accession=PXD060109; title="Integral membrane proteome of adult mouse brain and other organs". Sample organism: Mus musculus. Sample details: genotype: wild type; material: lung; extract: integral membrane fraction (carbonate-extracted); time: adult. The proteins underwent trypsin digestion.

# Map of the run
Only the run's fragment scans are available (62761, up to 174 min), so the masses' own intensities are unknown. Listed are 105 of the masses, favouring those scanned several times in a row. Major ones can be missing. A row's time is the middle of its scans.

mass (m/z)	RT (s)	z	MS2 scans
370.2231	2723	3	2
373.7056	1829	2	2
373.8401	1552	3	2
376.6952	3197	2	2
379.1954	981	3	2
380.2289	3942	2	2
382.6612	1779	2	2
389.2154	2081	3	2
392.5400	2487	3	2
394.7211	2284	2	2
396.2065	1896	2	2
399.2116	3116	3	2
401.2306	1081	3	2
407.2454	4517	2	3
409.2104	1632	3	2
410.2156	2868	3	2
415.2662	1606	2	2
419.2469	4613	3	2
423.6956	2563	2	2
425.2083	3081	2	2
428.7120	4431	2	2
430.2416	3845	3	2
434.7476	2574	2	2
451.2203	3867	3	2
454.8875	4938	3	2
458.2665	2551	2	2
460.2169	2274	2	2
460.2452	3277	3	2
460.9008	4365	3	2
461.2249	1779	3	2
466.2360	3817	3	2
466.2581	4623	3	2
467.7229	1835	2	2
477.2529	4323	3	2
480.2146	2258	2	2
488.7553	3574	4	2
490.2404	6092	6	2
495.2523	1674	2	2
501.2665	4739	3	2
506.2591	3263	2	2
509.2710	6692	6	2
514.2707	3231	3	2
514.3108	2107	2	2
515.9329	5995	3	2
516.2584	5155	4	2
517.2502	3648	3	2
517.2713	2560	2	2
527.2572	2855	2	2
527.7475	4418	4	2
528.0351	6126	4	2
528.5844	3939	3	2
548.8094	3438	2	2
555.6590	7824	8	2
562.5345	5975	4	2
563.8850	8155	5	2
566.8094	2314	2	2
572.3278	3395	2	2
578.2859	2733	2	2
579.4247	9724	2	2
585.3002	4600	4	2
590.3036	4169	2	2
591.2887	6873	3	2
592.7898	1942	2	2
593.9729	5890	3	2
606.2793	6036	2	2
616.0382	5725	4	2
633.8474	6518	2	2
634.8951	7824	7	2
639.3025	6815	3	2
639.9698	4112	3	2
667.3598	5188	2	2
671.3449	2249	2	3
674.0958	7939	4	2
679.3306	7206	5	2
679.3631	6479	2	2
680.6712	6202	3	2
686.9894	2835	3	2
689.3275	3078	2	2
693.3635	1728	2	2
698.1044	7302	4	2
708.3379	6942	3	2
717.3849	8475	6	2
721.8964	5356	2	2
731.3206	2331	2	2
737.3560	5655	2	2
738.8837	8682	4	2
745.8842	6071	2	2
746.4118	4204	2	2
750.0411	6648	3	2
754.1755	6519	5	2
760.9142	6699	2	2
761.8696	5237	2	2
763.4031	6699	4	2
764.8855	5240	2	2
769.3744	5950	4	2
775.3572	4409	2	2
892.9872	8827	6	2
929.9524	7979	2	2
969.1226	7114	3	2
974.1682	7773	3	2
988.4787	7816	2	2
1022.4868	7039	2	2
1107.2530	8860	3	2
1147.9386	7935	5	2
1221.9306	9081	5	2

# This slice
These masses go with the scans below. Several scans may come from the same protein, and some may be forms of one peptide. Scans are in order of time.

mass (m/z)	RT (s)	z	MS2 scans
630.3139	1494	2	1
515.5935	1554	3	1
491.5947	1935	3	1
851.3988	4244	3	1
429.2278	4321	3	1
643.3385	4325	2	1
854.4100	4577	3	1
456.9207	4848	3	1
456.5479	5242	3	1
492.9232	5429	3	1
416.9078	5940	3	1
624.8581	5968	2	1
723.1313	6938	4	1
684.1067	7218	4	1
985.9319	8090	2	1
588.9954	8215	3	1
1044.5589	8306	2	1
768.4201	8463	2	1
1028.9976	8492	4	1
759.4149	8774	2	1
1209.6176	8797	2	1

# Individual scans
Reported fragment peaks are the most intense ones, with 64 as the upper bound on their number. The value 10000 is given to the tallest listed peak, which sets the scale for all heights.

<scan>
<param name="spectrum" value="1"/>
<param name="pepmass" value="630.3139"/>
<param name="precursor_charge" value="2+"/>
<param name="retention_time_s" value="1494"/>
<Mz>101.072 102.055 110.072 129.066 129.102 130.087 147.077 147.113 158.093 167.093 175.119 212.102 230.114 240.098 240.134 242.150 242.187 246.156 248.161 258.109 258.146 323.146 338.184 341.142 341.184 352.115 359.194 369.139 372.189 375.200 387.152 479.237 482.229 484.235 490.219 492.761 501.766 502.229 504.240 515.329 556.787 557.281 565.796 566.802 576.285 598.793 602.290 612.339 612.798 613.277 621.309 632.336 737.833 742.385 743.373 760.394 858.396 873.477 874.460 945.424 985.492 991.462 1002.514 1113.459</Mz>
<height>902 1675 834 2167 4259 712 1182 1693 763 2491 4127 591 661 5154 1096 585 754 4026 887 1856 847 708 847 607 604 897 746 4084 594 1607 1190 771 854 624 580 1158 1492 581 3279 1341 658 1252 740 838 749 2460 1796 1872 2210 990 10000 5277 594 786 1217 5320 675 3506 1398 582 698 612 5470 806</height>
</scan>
Rank 1: EQELQKEEAR 99%
Labelled peaks:
- 175.119: y1
- 246.156: y2
- 375.200: y3
- 504.240: y4
- 632.336: y5
- 760.394: y6
- 873.477: y7
- 1002.514: y8
- 501.766: y8++
- 565.796: y9++
- 258.109: b2
- 387.152: b3
- 158.093: y1-NH3
- 742.385: y6-H2O
- 743.373: y6-NH3
- 372.189: y6-NH3++
- 985.492: y8-NH3
- 492.761: y8-H2O++
- 556.787: y9-H2O++
- 557.281: y9-NH3++
- 240.098: b2-H2O
- 369.139: b3-H2O
- 482.229: b4-H2O
- 102.055: a1
- 230.114: a2
- 621.309: precursor-H2O++
- 240.134: internal KE-H2O
- 242.150: internal LQ
- 258.146: internal KE
- 101.072: immonium Q

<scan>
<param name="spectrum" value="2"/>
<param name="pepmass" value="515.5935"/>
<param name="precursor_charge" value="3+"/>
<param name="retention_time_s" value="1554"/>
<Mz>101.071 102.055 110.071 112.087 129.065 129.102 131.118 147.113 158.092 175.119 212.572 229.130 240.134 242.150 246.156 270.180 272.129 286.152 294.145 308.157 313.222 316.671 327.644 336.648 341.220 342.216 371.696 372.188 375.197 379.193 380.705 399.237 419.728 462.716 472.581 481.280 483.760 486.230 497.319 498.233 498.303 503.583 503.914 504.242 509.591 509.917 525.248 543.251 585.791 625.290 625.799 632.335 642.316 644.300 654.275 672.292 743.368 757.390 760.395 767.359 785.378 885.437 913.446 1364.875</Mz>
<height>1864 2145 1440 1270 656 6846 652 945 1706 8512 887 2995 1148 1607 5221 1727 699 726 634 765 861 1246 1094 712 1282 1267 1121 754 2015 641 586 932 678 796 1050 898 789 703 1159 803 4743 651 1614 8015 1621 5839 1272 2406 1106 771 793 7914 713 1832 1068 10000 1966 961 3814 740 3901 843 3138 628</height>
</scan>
Compared with scan 1, the neutral mass is about 285.15 Da heavier. Recurring here: that scan's y1, y2, y3, y4, y5 and y6. Shifted by that mass: that scan's b2 to 543.251 (b4 here), b3 to 672.292 (b5 here).
Rank 1: EREQELQKEEAR 99%
Labelled peaks:
- 175.119: y1
- 246.156: y2
- 375.197: y3
- 504.242: y4
- 632.335: y5
- 316.671: y5++
- 760.395: y6
- 380.705: y6++
- 472.581: y11+++
- 286.152: b2
- 543.251: b4
- 272.129: b4++
- 672.292: b5
- 336.648: b5++
- 785.378: b6
- 913.446: b7
- 585.791: b9++
- 158.092: y1-NH3
- 229.130: y2-NH3
- 486.230: y4-H2O
- 308.157: y5-NH3++
- 743.368: y6-NH3
- 371.696: y6-H2O++
- 372.188: y6-NH3++
- 525.248: b4-H2O
- 654.275: b5-H2O
- 327.644: b5-H2O++
- 767.359: b6-H2O
- 102.055: a1
- 644.300: a5
- 885.437: a7
- 509.591: precursor-H2O+++
- 509.917: precursor-NH3+++
- 242.150: internal LQ
- 101.071: immonium Q
- 112.087: immonium R-NH3

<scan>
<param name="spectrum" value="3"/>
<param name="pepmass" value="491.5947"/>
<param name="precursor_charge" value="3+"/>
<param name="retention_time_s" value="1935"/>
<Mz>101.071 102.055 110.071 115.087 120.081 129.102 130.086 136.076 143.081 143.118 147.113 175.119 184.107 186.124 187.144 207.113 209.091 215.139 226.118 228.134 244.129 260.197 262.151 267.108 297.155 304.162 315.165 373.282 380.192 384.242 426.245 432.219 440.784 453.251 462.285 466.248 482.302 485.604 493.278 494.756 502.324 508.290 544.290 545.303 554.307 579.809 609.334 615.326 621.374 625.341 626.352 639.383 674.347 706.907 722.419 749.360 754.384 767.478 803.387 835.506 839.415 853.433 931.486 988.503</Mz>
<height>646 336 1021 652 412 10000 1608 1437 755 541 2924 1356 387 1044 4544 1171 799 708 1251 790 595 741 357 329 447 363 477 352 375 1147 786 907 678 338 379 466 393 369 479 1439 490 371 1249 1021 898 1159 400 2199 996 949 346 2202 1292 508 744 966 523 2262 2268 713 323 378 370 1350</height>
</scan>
Rank 1: DKAAVGKEEIQER 99%
Labelled peaks:
- 175.119: y1
- 304.162: y2
- 432.219: y3
- 545.303: y4
- 674.347: y5
- 803.387: y6
- 931.486: y7
- 466.248: y7++
- 988.503: y8
- 494.756: y8++
- 544.290: y9++
- 579.809: y10++
- 615.326: y11++
- 453.251: y12+++
- 244.129: b2
- 315.165: b3
- 226.118: b2-H2O
- 297.155: b3-H2O
- 228.134: internal AVG
- 101.071: immonium Q
- 102.055: immonium E

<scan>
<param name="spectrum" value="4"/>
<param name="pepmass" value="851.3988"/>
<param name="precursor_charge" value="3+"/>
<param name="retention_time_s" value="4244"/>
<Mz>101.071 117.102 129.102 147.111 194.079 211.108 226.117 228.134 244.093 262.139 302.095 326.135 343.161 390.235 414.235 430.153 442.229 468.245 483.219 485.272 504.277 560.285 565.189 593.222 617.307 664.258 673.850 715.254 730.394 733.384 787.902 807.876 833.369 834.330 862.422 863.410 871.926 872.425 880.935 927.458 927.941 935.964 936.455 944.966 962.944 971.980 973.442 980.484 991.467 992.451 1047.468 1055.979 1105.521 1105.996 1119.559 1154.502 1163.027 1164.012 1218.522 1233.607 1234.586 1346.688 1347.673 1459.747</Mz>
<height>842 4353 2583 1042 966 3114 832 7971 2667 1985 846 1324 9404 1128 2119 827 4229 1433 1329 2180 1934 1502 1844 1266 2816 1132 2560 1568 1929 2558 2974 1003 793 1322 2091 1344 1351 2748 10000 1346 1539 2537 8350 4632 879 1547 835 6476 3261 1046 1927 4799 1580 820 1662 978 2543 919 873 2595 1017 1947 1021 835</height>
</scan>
Rank 1: VQDVC(triox)AQGEDILNKEETQNKDK 90%
Labelled peaks:
- 147.111: y1
- 262.139: y2
- 390.235: y3
- 504.277: y4
- 733.384: y6
- 862.422: y7
- 991.467: y8
- 1119.559: y9
- 560.285: y9++
- 1233.607: y10
- 617.307: y10++
- 1346.688: y11
- 673.850: y11++
- 730.394: y12++
- 787.902: y13++
- 880.935: y15++
- 944.966: y16++
- 980.484: y17++
- 1055.979: y18++
- 1105.521: y19++
- 1163.027: y20++
- 228.134: b2
- 343.161: b3
- 442.229: b4
- 593.222: b5
- 664.258: b6
- 129.102: y1-H2O
- 871.926: y15-H2O++
- 872.425: y15-NH3++
- 935.964: y16-H2O++
- 936.455: y16-NH3++
- 1047.468: y18-NH3++
- 211.108: b2-NH3
- 326.135: b3-NH3
- 414.235: a4
- 244.093: internal QD
- 430.153: internal QGED
- 485.272: internal LNKE
- 101.071: immonium Q

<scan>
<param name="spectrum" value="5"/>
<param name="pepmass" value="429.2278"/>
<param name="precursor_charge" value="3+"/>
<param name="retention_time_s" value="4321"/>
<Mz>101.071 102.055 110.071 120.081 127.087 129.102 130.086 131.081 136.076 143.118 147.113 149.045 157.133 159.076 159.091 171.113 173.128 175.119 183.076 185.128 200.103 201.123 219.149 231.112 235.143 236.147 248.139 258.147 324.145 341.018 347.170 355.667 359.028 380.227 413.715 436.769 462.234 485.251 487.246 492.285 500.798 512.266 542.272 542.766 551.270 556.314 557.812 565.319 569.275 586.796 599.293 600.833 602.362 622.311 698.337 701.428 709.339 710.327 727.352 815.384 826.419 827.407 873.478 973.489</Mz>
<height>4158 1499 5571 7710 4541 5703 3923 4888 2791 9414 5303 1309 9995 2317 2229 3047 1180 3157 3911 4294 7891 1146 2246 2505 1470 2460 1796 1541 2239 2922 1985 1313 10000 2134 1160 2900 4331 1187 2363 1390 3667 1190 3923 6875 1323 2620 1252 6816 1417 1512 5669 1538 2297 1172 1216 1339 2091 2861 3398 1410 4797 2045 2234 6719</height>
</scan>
Rank 1: LAQFVQHWEK 99%
Labelled peaks:
- 147.113: y1
- 462.234: y3
- 599.293: y4
- 727.352: y5
- 826.419: y6
- 413.715: y6++
- 973.489: y7
- 487.246: y7++
- 586.796: y9++
- 185.128: b2
- 129.102: y1-H2O
- 130.086: y1-NH3
- 258.147: y2-H2O
- 709.339: y5-H2O
- 710.327: y5-NH3
- 355.667: y5-NH3++
- 542.272: y8-H2O++
- 542.766: y8-NH3++
- 157.133: a2
- 200.103: internal AQ
- 324.145: internal HW
- 347.170: internal AQF
- 551.270: internal VQHW
- 101.071: immonium Q
- 102.055: immonium E
- 110.071: immonium H
- 120.081: immonium F
- 159.091: immonium W

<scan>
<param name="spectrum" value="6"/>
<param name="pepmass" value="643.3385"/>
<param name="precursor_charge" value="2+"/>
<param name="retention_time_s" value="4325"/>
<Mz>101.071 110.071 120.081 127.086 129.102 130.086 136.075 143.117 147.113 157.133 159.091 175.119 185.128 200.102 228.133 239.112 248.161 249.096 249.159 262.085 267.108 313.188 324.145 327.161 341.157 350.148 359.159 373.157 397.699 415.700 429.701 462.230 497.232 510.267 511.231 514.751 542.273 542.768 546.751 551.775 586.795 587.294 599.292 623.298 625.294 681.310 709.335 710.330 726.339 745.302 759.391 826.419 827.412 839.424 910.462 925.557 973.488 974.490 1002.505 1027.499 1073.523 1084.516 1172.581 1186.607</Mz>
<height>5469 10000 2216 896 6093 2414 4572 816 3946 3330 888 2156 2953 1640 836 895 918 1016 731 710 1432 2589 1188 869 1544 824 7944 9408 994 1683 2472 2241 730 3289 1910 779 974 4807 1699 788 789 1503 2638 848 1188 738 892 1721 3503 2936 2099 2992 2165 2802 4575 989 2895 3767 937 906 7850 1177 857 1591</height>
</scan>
The same neutral mass as scan 5, at another charge and at about the same time. Shared peaks include scan 5's b2, y1, y3, y4, y6, y7 and y9++.
Rank 1: LAQFVQHWEK 99%
Labelled peaks:
- 147.113: y1
- 462.230: y3
- 599.292: y4
- 826.419: y6
- 973.488: y7
- 1172.581: y9
- 586.795: y9++
- 185.128: b2
- 313.188: b3
- 129.102: y1-H2O
- 130.086: y1-NH3
- 709.335: y5-H2O
- 710.330: y5-NH3
- 1084.516: y8-NH3
- 542.273: y8-H2O++
- 542.768: y8-NH3++
- 157.133: a2
- 101.071: immonium Q
- 110.071: immonium H
- 120.081: immonium F
- 159.091: immonium W
Likely also present: HEM(ox)PPHIYAITDTAYR, 3+, precursor 644.31. Ions: y1 175.119, b2 267.108, y4 510.267, y5 625.294, y6 726.339, y7 839.424, y8 910.462, y9 1073.523, y10 1186.607

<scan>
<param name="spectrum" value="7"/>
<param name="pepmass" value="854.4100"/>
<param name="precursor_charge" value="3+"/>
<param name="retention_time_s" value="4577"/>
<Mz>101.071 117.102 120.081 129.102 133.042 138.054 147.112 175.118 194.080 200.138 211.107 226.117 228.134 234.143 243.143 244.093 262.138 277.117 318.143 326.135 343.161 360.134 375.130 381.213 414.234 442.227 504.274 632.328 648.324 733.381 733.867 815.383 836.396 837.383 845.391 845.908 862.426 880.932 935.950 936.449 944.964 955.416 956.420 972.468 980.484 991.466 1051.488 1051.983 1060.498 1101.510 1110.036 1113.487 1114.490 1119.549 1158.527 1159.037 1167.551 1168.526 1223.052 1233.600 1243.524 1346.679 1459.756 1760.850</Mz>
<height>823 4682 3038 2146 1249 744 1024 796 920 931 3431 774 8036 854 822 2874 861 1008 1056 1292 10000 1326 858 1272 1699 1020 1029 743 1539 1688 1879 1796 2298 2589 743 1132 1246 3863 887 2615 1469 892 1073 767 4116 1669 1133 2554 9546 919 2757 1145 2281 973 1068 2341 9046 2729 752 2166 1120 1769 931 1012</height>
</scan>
Against scan 4, the neutral mass is about 9.03 Da heavier. The peaks in common include that scan's y7, y8, y9, y10, y11, y15++, y16++ and y17++. Shifted by that mass, divided by the ion's charge: that scan's y18++ to 1060.498, y19++ to 1110.036, y20++ to 1167.551.
Rank 1: VQDVC(cam)AQGEDILNKEETQNKDK 99%
Labelled peaks:
- 147.112: y1
- 262.138: y2
- 504.274: y4
- 632.328: y5
- 733.381: y6
- 862.426: y7
- 991.466: y8
- 1119.549: y9
- 1233.600: y10
- 1346.679: y11
- 1459.756: y12
- 1760.850: y15
- 880.932: y15++
- 944.964: y16++
- 980.484: y17++
- 1060.498: y18++
- 1110.036: y19++
- 1167.551: y20++
- 228.134: b2
- 343.161: b3
- 442.227: b4
- 129.102: y1-H2O
- 845.391: y7-NH3
- 935.950: y16-H2O++
- 936.449: y16-NH3++
- 1051.488: y18-H2O++
- 1051.983: y18-NH3++
- 1101.510: y19-NH3++
- 1158.527: y20-H2O++
- 1159.037: y20-NH3++
- 1223.052: y21-NH3++
- 211.107: b2-NH3
- 326.135: b3-NH3
- 956.420: b17-H2O++
- 200.138: a2
- 414.234: a4
- 243.143: internal NK
- 244.093: internal QD
- 360.134: internal C(cam)AQ
- 375.130: internal DVC(cam)
- 101.071: immonium Q
- 133.042: immonium C(cam)

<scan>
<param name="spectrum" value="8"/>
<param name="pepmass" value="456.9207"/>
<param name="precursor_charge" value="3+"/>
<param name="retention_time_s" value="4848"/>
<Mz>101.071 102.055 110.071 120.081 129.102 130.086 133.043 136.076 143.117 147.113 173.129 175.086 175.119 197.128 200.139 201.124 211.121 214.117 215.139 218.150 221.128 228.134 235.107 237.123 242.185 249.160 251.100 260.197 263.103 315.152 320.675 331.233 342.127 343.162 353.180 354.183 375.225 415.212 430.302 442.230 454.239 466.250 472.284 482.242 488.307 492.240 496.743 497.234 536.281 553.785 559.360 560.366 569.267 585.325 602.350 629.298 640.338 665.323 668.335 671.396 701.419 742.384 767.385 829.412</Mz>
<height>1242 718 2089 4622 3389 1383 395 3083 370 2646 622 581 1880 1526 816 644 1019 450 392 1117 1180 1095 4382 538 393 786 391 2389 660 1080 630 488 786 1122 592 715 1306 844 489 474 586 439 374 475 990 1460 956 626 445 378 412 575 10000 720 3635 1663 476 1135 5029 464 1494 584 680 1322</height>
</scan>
Rank 1: ARPEDVVNLDLK 99%
Labelled peaks:
- 147.113: y1
- 260.197: y2
- 375.225: y3
- 488.307: y4
- 602.350: y5
- 701.419: y6
- 454.239: b4
- 569.267: b5
- 668.335: b6
- 129.102: y1-H2O
- 130.086: y1-NH3
- 242.185: y2-H2O
- 585.325: y5-NH3
- 211.121: b2-NH3
- 640.338: a6
- 342.127: internal PED
- 343.162: internal NLD
- 442.230: internal VNLD
- 102.055: immonium E
Likely also present: DFIYSLHSTER, 3+, precursor 456.56. Ions: y1 175.119, b2 263.103, y4 492.240, y5 629.298, y6 742.384, y7 829.412

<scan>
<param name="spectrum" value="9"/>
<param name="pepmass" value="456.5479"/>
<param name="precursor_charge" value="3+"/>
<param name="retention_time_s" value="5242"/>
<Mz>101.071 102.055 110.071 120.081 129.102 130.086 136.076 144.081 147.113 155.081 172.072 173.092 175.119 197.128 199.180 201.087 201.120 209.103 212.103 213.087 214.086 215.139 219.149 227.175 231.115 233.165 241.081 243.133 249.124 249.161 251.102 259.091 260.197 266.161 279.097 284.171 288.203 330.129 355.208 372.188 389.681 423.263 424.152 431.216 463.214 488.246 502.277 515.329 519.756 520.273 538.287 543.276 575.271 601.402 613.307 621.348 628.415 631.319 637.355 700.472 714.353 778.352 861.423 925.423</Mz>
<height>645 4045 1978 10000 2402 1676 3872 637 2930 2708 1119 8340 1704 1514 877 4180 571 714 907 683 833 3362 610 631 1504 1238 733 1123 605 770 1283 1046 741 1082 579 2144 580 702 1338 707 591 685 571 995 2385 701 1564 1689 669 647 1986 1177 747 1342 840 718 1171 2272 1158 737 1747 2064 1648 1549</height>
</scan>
Rank 1: AEELFM(ox)EFAHK 99%
Labelled peaks:
- 147.113: y1
- 284.171: y2
- 355.208: y3
- 502.277: y4
- 631.319: y5
- 778.352: y6
- 389.681: y6++
- 925.423: y7
- 463.214: y7++
- 519.756: y8++
- 201.087: b2
- 330.129: b3
- 129.102: y1-H2O
- 130.086: y1-NH3
- 266.161: y2-H2O
- 613.307: y5-H2O
- 714.353: y6-CH4SO
- 861.423: y7-CH4SO
- 431.216: y7-CH4SO++
- 575.271: y9-H2O++
- 173.092: a2
- 209.103: internal AH
- 215.139: internal EL-CO
- 241.081: internal EE-H2O
- 243.133: internal EL
- 259.091: internal EE
- 424.152: internal FM(ox)E
- 102.055: immonium E
- 110.071: immonium H
- 120.081: immonium F

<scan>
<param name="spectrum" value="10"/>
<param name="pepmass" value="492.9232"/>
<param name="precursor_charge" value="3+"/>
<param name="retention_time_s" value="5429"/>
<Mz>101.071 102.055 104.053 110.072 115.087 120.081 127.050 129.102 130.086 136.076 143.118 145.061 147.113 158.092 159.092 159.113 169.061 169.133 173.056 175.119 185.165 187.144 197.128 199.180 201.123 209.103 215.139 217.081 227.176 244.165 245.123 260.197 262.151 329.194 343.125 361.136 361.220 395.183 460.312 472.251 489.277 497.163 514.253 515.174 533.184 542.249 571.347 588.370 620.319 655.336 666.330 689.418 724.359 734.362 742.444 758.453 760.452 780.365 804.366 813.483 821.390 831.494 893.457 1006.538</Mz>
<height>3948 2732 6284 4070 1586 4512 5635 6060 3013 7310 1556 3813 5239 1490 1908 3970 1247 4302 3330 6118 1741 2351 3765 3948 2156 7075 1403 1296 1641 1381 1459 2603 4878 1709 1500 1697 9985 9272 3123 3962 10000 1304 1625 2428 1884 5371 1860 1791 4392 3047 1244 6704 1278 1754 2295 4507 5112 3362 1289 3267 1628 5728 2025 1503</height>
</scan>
Rank 1: GDSGDTLAATQSLLK 99%
Labelled peaks:
- 147.113: y1
- 260.197: y2
- 187.144: y3++
- 460.312: y4
- 588.370: y5
- 689.418: y6
- 760.452: y7
- 831.494: y8
- 173.056: b2
- 533.184: b6
- 129.102: y1-H2O
- 130.086: y1-NH3
- 571.347: y5-NH3
- 742.444: y7-H2O
- 813.483: y8-H2O
- 515.174: b6-H2O
- 145.061: a2
- 361.136: internal SGDT
- 101.071: immonium Q

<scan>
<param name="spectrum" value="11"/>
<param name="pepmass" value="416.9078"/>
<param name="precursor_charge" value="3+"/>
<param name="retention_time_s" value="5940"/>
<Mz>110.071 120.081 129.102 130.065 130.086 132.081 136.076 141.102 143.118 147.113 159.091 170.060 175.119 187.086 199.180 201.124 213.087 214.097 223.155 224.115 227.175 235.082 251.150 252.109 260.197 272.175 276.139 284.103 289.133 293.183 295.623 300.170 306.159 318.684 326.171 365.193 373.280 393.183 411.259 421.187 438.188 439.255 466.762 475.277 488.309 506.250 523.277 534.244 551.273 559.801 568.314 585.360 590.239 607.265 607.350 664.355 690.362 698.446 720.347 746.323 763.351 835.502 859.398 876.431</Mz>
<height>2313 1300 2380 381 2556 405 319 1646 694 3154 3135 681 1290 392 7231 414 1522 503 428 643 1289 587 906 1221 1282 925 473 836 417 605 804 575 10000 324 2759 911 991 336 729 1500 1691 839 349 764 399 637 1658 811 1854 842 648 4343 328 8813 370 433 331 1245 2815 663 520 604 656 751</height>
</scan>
Rank 1: IWNHLPDIIK 99%
Labelled peaks:
- 147.113: y1
- 260.197: y2
- 373.280: y3
- 488.309: y4
- 585.360: y5
- 293.183: y5++
- 698.446: y6
- 835.502: y7
- 475.277: y8++
- 568.314: y9++
- 300.170: b2
- 551.273: b4
- 276.139: b4++
- 664.355: b5
- 876.431: b7
- 129.102: y1-H2O
- 130.086: y1-NH3
- 466.762: y8-NH3++
- 559.801: y9-NH3++
- 534.244: b4-NH3
- 272.175: a2
- 523.277: a4
- 326.171: internal LPD
- 365.193: internal NHL
- 438.188: internal WNH
- 439.255: internal LPDI
- 110.071: immonium H
- 159.091: immonium W

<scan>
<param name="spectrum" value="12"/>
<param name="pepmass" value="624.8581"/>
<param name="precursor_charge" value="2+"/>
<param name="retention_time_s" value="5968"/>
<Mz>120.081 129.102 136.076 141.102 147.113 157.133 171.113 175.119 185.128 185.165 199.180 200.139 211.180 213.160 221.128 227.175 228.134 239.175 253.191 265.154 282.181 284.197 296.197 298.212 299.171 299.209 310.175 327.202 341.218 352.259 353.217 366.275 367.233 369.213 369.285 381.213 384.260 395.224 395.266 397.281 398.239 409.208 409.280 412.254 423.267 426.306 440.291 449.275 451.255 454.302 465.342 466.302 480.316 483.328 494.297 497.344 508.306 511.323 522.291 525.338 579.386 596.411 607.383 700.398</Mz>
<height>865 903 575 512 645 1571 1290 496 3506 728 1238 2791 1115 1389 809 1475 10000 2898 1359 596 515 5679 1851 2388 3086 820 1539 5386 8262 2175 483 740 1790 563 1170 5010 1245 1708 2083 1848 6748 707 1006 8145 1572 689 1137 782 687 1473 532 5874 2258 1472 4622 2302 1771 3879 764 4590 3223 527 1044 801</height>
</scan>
Rank 1: IWNHLPDIIK 40%; alternatively VFTFFIISFK 10%; alternatively other 50%
Labelled peaks for the first candidate:
- 147.113: y1
- 381.213: b6++
- 129.102: y1-H2O
- 341.218: y6-NH3++

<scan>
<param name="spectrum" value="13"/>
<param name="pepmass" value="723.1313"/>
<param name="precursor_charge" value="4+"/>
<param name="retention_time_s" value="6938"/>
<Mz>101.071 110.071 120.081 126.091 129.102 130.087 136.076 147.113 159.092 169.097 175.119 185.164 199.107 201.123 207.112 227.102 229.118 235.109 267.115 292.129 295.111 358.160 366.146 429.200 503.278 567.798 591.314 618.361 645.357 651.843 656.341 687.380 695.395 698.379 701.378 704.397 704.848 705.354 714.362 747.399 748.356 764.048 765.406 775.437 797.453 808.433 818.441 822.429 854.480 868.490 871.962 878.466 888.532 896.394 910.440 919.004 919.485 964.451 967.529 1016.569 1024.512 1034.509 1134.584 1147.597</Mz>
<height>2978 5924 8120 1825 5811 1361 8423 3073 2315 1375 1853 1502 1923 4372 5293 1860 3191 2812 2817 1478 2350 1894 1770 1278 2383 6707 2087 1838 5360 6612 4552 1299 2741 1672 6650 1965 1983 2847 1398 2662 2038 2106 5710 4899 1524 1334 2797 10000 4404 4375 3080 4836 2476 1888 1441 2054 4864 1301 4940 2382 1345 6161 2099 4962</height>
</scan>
Rank 1: RLEGELVAHEPAVQNVLDTAESLRDK 99%
Labelled peaks:
- 147.113: y1
- 618.361: y5
- 747.399: y6
- 818.441: y7
- 919.485: y8
- 1034.509: y9
- 1147.597: y10
- 878.466: y16++
- 698.379: b6
- 797.453: b7
- 868.490: b8
- 503.278: b9++
- 1134.584: b10
- 567.798: b10++
- 651.843: b12++
- 701.378: b13++
- 765.406: b14++
- 822.429: b15++
- 871.962: b16++
- 129.102: y1-H2O
- 130.087: y1-NH3
- 169.097: internal PA
- 199.107: internal EP-CO
- 201.123: internal SL
- 227.102: internal EP
- 229.118: internal LD
- 429.200: internal LEGE
- 101.071: immonium Q
- 110.071: immonium H

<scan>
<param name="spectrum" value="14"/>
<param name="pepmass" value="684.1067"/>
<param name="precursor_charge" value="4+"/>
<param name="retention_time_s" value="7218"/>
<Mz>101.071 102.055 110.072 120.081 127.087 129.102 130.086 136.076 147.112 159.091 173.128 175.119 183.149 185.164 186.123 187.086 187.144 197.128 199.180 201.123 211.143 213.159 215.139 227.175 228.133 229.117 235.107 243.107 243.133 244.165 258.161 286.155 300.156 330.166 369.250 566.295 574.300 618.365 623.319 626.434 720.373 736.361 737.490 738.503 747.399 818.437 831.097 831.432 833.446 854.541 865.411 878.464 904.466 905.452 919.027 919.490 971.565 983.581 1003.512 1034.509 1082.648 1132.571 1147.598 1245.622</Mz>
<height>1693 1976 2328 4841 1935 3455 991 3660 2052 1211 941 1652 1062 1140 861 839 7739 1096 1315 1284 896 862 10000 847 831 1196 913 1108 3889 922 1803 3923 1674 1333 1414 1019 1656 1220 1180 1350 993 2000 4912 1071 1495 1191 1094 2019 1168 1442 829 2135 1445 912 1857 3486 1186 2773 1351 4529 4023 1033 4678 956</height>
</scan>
Against scan 13, this peptide measures about 156.10 Da lighter. Shared peaks include scan 13's y1, y6, y7, y8, y9, y10 and y16++. Moved by the same mass, divided by the ion's charge: that scan's b13++ to 623.319 (b12++ here).
Rank 1: LEGELVAHEPAVQNVLDTAESLRDK 90%
Labelled peaks:
- 147.112: y1
- 747.399: y6
- 818.437: y7
- 919.490: y8
- 1034.509: y9
- 1147.598: y10
- 574.300: y10++
- 878.464: y16++
- 831.097: y23+++
- 243.133: b2
- 300.156: b3
- 623.319: b12++
- 129.102: y1-H2O
- 130.086: y1-NH3
- 831.432: b8-H2O
- 215.139: a2
- 330.166: internal LDT
- 101.071: immonium Q
- 102.055: immonium E
- 110.072: immonium H

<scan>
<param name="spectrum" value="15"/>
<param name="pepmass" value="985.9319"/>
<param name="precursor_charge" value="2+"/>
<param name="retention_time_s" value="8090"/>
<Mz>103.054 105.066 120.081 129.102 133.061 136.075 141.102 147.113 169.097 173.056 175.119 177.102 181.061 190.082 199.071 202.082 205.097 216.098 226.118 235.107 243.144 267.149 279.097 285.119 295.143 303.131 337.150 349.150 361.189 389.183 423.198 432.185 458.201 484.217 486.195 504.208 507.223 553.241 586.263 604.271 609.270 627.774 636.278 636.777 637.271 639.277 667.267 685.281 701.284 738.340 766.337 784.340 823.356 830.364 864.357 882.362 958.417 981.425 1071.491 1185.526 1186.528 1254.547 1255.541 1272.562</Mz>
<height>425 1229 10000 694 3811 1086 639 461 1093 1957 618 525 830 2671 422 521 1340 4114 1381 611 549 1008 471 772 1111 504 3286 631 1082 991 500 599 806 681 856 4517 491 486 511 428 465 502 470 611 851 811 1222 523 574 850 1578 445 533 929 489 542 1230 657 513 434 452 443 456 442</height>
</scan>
Rank 1: SQPAGYDYVGFTNSFFGN 99%
Labelled peaks:
- 133.061: y1
- 190.082: y2
- 337.150: y3
- 484.217: y4
- 216.098: b2
- 604.271: b6
- 882.362: b8
- 981.425: b9
- 1185.526: b11
- 173.056: y2-NH3
- 553.241: y5-H2O
- 1071.491: y10-H2O
- 199.071: b2-NH3
- 295.143: b3-H2O
- 423.198: b5-H2O
- 586.263: b6-H2O
- 701.284: b7-H2O
- 864.357: b8-H2O
- 141.102: internal PA-CO
- 169.097: internal PA
- 177.102: internal GF-CO
- 202.082: internal NS
- 205.097: internal GF
- 226.118: internal QP
- 235.107: internal SF
- 279.097: internal YD
- 285.119: internal TNS-H2O
- 303.131: internal TNS
- 349.150: internal NSF
- 389.183: internal PAGY
- 504.208: internal PAGYD
- 667.267: internal PAGYDY
- 120.081: immonium F
- 136.075: immonium Y
- 1186.528: b11 isotope

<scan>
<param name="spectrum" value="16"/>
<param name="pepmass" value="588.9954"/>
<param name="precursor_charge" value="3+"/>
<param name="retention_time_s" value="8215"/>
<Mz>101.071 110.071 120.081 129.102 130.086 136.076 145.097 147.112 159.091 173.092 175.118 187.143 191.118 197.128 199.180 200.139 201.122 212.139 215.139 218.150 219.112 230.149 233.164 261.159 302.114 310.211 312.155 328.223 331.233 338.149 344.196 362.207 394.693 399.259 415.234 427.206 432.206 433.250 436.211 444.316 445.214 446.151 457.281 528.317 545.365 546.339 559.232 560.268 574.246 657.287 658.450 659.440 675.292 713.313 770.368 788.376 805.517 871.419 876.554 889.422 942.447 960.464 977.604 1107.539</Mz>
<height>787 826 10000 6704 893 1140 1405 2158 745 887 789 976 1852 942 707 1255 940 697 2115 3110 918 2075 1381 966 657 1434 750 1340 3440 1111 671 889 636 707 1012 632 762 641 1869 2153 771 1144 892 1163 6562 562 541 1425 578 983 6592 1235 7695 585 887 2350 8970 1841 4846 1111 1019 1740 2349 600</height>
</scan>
Rank 1: TKSN(deam)GADLTAFLTLLAK 95%
Labelled peaks:
- 147.112: y1
- 218.150: y2
- 331.233: y3
- 444.316: y4
- 545.365: y5
- 658.450: y6
- 805.517: y7
- 876.554: y8
- 977.604: y9
- 230.149: b2
- 432.206: b4
- 560.268: b6
- 675.292: b7
- 338.149: b7++
- 788.376: b8
- 394.693: b8++
- 889.422: b9
- 445.214: b9++
- 960.464: b10
- 1107.539: b11
- 129.102: y1-H2O
- 130.086: y1-NH3
- 200.139: y2-H2O
- 201.122: y2-NH3
- 212.139: b2-H2O
- 657.287: b7-H2O
- 770.368: b8-H2O
- 871.419: b9-H2O
- 436.211: b9-H2O++
- 942.447: b10-H2O
- 145.097: internal TA-CO
- 173.092: internal TA
- 187.143: internal LT-CO
- 191.118: internal AF-CO
- 197.128: internal LT-H2O
- 215.139: internal LT
- 219.112: internal AF
- 233.164: internal FL-CO
- 261.159: internal FL
- 310.211: internal LTL-H2O
- 328.223: internal LTL
- 344.196: internal FLT-H2O
- 362.207: internal FLT
- 399.259: internal TLLA
- 120.081: immonium F

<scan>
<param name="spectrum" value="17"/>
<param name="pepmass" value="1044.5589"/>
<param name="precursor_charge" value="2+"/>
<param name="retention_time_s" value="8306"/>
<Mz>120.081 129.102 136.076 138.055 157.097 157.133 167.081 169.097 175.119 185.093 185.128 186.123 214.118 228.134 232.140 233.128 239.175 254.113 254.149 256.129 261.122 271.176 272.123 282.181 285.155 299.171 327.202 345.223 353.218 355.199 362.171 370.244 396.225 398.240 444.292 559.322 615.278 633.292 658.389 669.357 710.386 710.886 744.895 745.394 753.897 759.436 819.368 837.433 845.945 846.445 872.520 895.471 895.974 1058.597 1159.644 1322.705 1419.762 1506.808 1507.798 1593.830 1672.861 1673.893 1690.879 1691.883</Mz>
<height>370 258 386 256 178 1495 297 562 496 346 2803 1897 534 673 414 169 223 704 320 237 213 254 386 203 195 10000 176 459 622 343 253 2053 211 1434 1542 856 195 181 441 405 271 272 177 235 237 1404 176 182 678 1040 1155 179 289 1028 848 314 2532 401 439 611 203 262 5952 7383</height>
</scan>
Rank 1: ALNVPSSPYTWLTVDVLGR 99%
Labelled peaks:
- 175.119: y1
- 232.140: y2
- 345.223: y3
- 444.292: y4
- 559.322: y5
- 658.389: y6
- 759.436: y7
- 872.520: y8
- 1058.597: y9
- 1159.644: y10
- 1322.705: y11
- 1419.762: y12
- 710.386: y12++
- 1506.808: y13
- 753.897: y13++
- 1593.830: y14
- 1690.879: y15
- 845.945: y15++
- 895.471: y16++
- 185.128: b2
- 299.171: b3
- 398.240: b4
- 669.357: b7
- 744.895: y13-H2O++
- 745.394: y13-NH3++
- 1672.861: y15-H2O
- 837.433: y15-NH3++
- 157.133: a2
- 271.176: a3
- 370.244: a4
- 157.097: internal PS-CO
- 167.081: internal PS-H2O
- 185.093: internal PS
- 186.123: internal NV-CO
- 214.118: internal NV
- 228.134: internal LN
- 233.128: internal PY-CO
- 254.113: internal PSS-H2O
- 261.122: internal PY
- 272.123: internal PSS
- 327.202: internal LNV
- 362.171: internal PYT
- 633.292: internal PSSPYT
- 136.076: immonium Y
- 710.886: y12++ isotope
- 846.445: y15++ isotope
- 895.974: y16++ isotope
- 1507.798: y13 isotope
- 1691.883: y15 isotope

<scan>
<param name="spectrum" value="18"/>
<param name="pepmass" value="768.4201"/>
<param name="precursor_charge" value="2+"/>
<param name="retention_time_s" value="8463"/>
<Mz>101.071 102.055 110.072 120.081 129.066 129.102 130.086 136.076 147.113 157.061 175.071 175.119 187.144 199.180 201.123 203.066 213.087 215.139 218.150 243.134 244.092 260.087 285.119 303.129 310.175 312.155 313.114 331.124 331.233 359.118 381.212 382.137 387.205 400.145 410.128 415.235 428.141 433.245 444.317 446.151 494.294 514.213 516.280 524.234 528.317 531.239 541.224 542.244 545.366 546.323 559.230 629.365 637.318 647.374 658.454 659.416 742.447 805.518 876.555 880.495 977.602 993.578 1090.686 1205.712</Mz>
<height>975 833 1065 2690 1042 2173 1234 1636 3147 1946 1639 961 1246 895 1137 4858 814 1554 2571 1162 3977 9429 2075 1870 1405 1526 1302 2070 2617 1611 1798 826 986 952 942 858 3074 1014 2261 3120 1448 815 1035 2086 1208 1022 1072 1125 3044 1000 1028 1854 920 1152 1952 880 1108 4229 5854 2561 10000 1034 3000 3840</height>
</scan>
Against scan 16, the neutral mass is about 229.14 Da lighter. Recurring here: that scan's y2, y3, y4, y5, y6, y7, y8 and y9. Shifted by that mass: that scan's b4 to 203.066 (b2 here), b6 to 331.124 (b4 here), b7 to 446.151 (b5 here), b8 to 559.230 (b6 here).
Rank 1: SN(deam)GADLTAFLTLLAK 98%
Labelled peaks:
- 147.113: y1
- 218.150: y2
- 331.233: y3
- 444.317: y4
- 545.366: y5
- 658.454: y6
- 805.518: y7
- 876.555: y8
- 977.602: y9
- 1090.686: y10
- 1205.712: y11
- 203.066: b2
- 260.087: b3
- 331.124: b4
- 446.151: b5
- 559.230: b6
- 129.102: y1-H2O
- 130.086: y1-NH3
- 201.123: y2-NH3
- 313.114: b4-H2O
- 428.141: b5-H2O
- 541.224: b6-H2O
- 175.071: a2
- 303.129: a4
- 531.239: a6
- 101.071: internal GA-CO
- 129.066: internal GA
- 187.144: internal LT-CO
- 215.139: internal LT
- 244.092: internal N(deam)GA
- 359.118: internal N(deam)GAD
- 433.245: internal LTAF
- 120.081: immonium F

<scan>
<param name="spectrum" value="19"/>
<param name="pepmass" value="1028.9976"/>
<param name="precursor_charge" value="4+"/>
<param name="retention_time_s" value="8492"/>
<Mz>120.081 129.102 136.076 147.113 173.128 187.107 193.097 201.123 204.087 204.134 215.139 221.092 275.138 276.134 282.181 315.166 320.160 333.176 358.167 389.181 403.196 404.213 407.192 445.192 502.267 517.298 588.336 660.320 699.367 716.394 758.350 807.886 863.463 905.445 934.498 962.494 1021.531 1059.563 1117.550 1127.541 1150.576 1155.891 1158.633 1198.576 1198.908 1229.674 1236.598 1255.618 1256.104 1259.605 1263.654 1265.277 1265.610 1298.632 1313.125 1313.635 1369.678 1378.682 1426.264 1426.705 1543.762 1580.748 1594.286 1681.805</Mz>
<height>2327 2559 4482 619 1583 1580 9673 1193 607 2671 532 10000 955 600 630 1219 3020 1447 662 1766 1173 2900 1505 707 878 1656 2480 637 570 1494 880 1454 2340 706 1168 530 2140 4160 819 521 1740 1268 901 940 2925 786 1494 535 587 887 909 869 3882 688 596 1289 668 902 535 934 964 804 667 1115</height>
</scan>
Rank 1: GYVSLEDYTSFLIDKESENIKTSDDIESAFQALAEGK 99%
Labelled peaks:
- 147.113: y1
- 204.134: y2
- 333.176: y3
- 404.213: y4
- 517.298: y5
- 588.336: y6
- 716.394: y7
- 863.463: y8
- 934.498: y9
- 1021.531: y10
- 1150.576: y11
- 1263.654: y12
- 1378.682: y13
- 1580.748: y15
- 1681.805: y16
- 905.445: y17++
- 1255.618: y23++
- 1313.125: y24++
- 1369.678: y25++
- 1198.576: y32+++
- 1265.277: y34+++
- 221.092: b2
- 320.160: b3
- 407.192: b4
- 129.102: y1-H2O
- 187.107: y2-NH3
- 315.166: y3-H2O
- 699.367: y7-NH3
- 389.181: b4-H2O
- 502.267: b5-H2O
- 193.097: a2
- 173.128: internal SL-CO
- 201.123: internal SL
- 276.134: internal FQ
- 445.192: internal SLED
- 120.081: immonium F
- 136.076: immonium Y
- 1198.908: y32+++ isotope
- 1313.635: y24++ isotope

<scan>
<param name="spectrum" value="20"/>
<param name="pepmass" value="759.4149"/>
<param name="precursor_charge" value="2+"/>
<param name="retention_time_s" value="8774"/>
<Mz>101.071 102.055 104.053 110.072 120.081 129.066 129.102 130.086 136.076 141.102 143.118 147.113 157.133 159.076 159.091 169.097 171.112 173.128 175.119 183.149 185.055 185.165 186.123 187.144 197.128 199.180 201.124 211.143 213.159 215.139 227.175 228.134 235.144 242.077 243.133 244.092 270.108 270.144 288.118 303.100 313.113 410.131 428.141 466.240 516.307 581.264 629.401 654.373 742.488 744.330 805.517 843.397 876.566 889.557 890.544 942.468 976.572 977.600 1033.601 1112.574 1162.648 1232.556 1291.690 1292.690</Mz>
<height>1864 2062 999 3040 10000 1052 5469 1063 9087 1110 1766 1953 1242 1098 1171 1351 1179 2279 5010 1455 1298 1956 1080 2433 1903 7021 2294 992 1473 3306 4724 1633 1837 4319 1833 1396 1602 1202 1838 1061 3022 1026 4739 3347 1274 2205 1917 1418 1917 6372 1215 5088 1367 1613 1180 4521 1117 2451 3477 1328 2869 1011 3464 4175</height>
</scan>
Compared with scan 18, the neutral mass is about 18.01 Da lighter. Shared peaks include that scan's y1, y7 and y9. Shifted by that mass: that scan's b2 to 185.055, b3 to 242.077, b4 to 313.113, b5 to 428.141.
Rank 1: SN(-nh3)GADLTAFLTLLAK 75%; alternatively other 25%
Labelled peaks:
- 147.113: y1
- 805.517: y7
- 977.600: y9
- 185.055: b2
- 242.077: b3
- 313.113: b4
- 428.141: b5
- 129.102: y1-H2O
- 130.086: y1-NH3
- 201.124: y2-NH3
- 410.131: b5-H2O
- 244.092: internal GAD
- 120.081: immonium F

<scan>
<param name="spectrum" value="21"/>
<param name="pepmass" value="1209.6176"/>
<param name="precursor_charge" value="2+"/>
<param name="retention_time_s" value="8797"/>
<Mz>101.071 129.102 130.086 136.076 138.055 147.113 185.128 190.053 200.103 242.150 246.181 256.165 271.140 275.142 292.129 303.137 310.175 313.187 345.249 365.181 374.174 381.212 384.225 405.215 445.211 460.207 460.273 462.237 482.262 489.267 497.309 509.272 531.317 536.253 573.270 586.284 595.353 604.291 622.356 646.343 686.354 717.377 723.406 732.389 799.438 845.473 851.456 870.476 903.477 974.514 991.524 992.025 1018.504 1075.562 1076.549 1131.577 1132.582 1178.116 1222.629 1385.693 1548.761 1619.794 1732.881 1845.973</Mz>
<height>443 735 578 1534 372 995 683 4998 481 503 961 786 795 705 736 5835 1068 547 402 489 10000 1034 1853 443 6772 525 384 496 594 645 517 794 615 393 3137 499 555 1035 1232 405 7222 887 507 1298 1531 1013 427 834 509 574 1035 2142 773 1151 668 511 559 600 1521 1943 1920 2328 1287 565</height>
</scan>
Rank 1: (ac)-M(ox)IAAQLLAYYFTELKDDQVK 99%
Labelled peaks:
- 147.113: y1
- 246.181: y2
- 489.267: y4
- 604.291: y5
- 732.389: y6
- 845.473: y7
- 974.514: y8
- 1075.562: y9
- 1222.629: y10
- 1385.693: y11
- 1548.761: y12
- 1619.794: y13
- 1732.881: y14
- 1845.973: y15
- 190.053: b1
- 303.137: b2
- 374.174: b3
- 445.211: b4
- 573.270: b5
- 686.354: b6
- 799.438: b7
- 870.476: b8
- 129.102: y1-H2O
- 130.086: y1-NH3
- 586.284: y5-H2O
- 310.175: b3-CH4SO
- 381.212: b4-CH4SO
- 509.272: b5-CH4SO
- 622.356: b6-CH4SO
- 275.142: a2
- 185.128: internal IA
- 200.103: internal AQ
- 242.150: internal QL
- 256.165: internal IAA
- 271.140: internal AAQ
- 313.187: internal AQL
- 384.225: internal IAAQ
- 101.071: immonium Q
- 136.076: immonium Y

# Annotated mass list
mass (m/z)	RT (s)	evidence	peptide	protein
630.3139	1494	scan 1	EQELQKEEAR	Spta1
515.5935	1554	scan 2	EREQELQKEEAR	Spta1
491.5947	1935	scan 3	DKAAVGKEEIQER	Spta1
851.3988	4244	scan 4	VQDVC(triox)AQGEDILNKEETQNKDK	Spta1
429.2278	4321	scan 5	LAQFVQHWEK	Spta1
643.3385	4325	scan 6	LAQFVQHWEK	Spta1
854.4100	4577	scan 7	VQDVC(cam)AQGEDILNKEETQNKDK	Spta1
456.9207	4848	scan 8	ARPEDVVNLDLK	Parvb
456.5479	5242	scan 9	AEELFM(ox)EFAHK	Spta1
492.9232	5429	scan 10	GDSGDTLAATQSLLK	Spta1
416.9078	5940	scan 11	IWNHLPDIIK	Spta1
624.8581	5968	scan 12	IWNHLPDIIK (only a guess)	Spta1, if the peptide is right
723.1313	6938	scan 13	RLEGELVAHEPAVQNVLDTAESLRDK	Spta1
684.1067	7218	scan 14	LEGELVAHEPAVQNVLDTAESLRDK	Spta1
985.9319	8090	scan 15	SQPAGYDYVGFTNSFFGN	Spta1
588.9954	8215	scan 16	TKSN(deam)GADLTAFLTLLAK	Spta1
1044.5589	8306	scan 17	ALNVPSSPYTWLTVDVLGR	Spta1
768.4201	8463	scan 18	SN(deam)GADLTAFLTLLAK	Spta1
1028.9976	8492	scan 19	GYVSLEDYTSFLIDKESENIKTSDDIESAFQALAEGK	Spta1
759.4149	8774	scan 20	SN(-nh3)GADLTAFLTLLAK (uncertain)	Spta1, if the peptide is right
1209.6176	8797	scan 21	(ac)-M(ox)IAAQLLAYYFTELKDDQVK	Hk1 (or a close relative)

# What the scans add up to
- Scans 1, 2, 3, 4, 5, 6, 7, 9, 10, 11, 13, 14, 15, 16, 17, 18 and 19: 15 peptides of Spectrin alpha chain, erythrocytic 1 (Spta1, P08032). These scans cover residues 1755-1801, 1843-1857, 1873-1894, 1949-1965, 2037-2047, 2107-2147, 2328-2364 and 2398-2415 of its 2415 residues. Scans 12 and 20 may belong here too.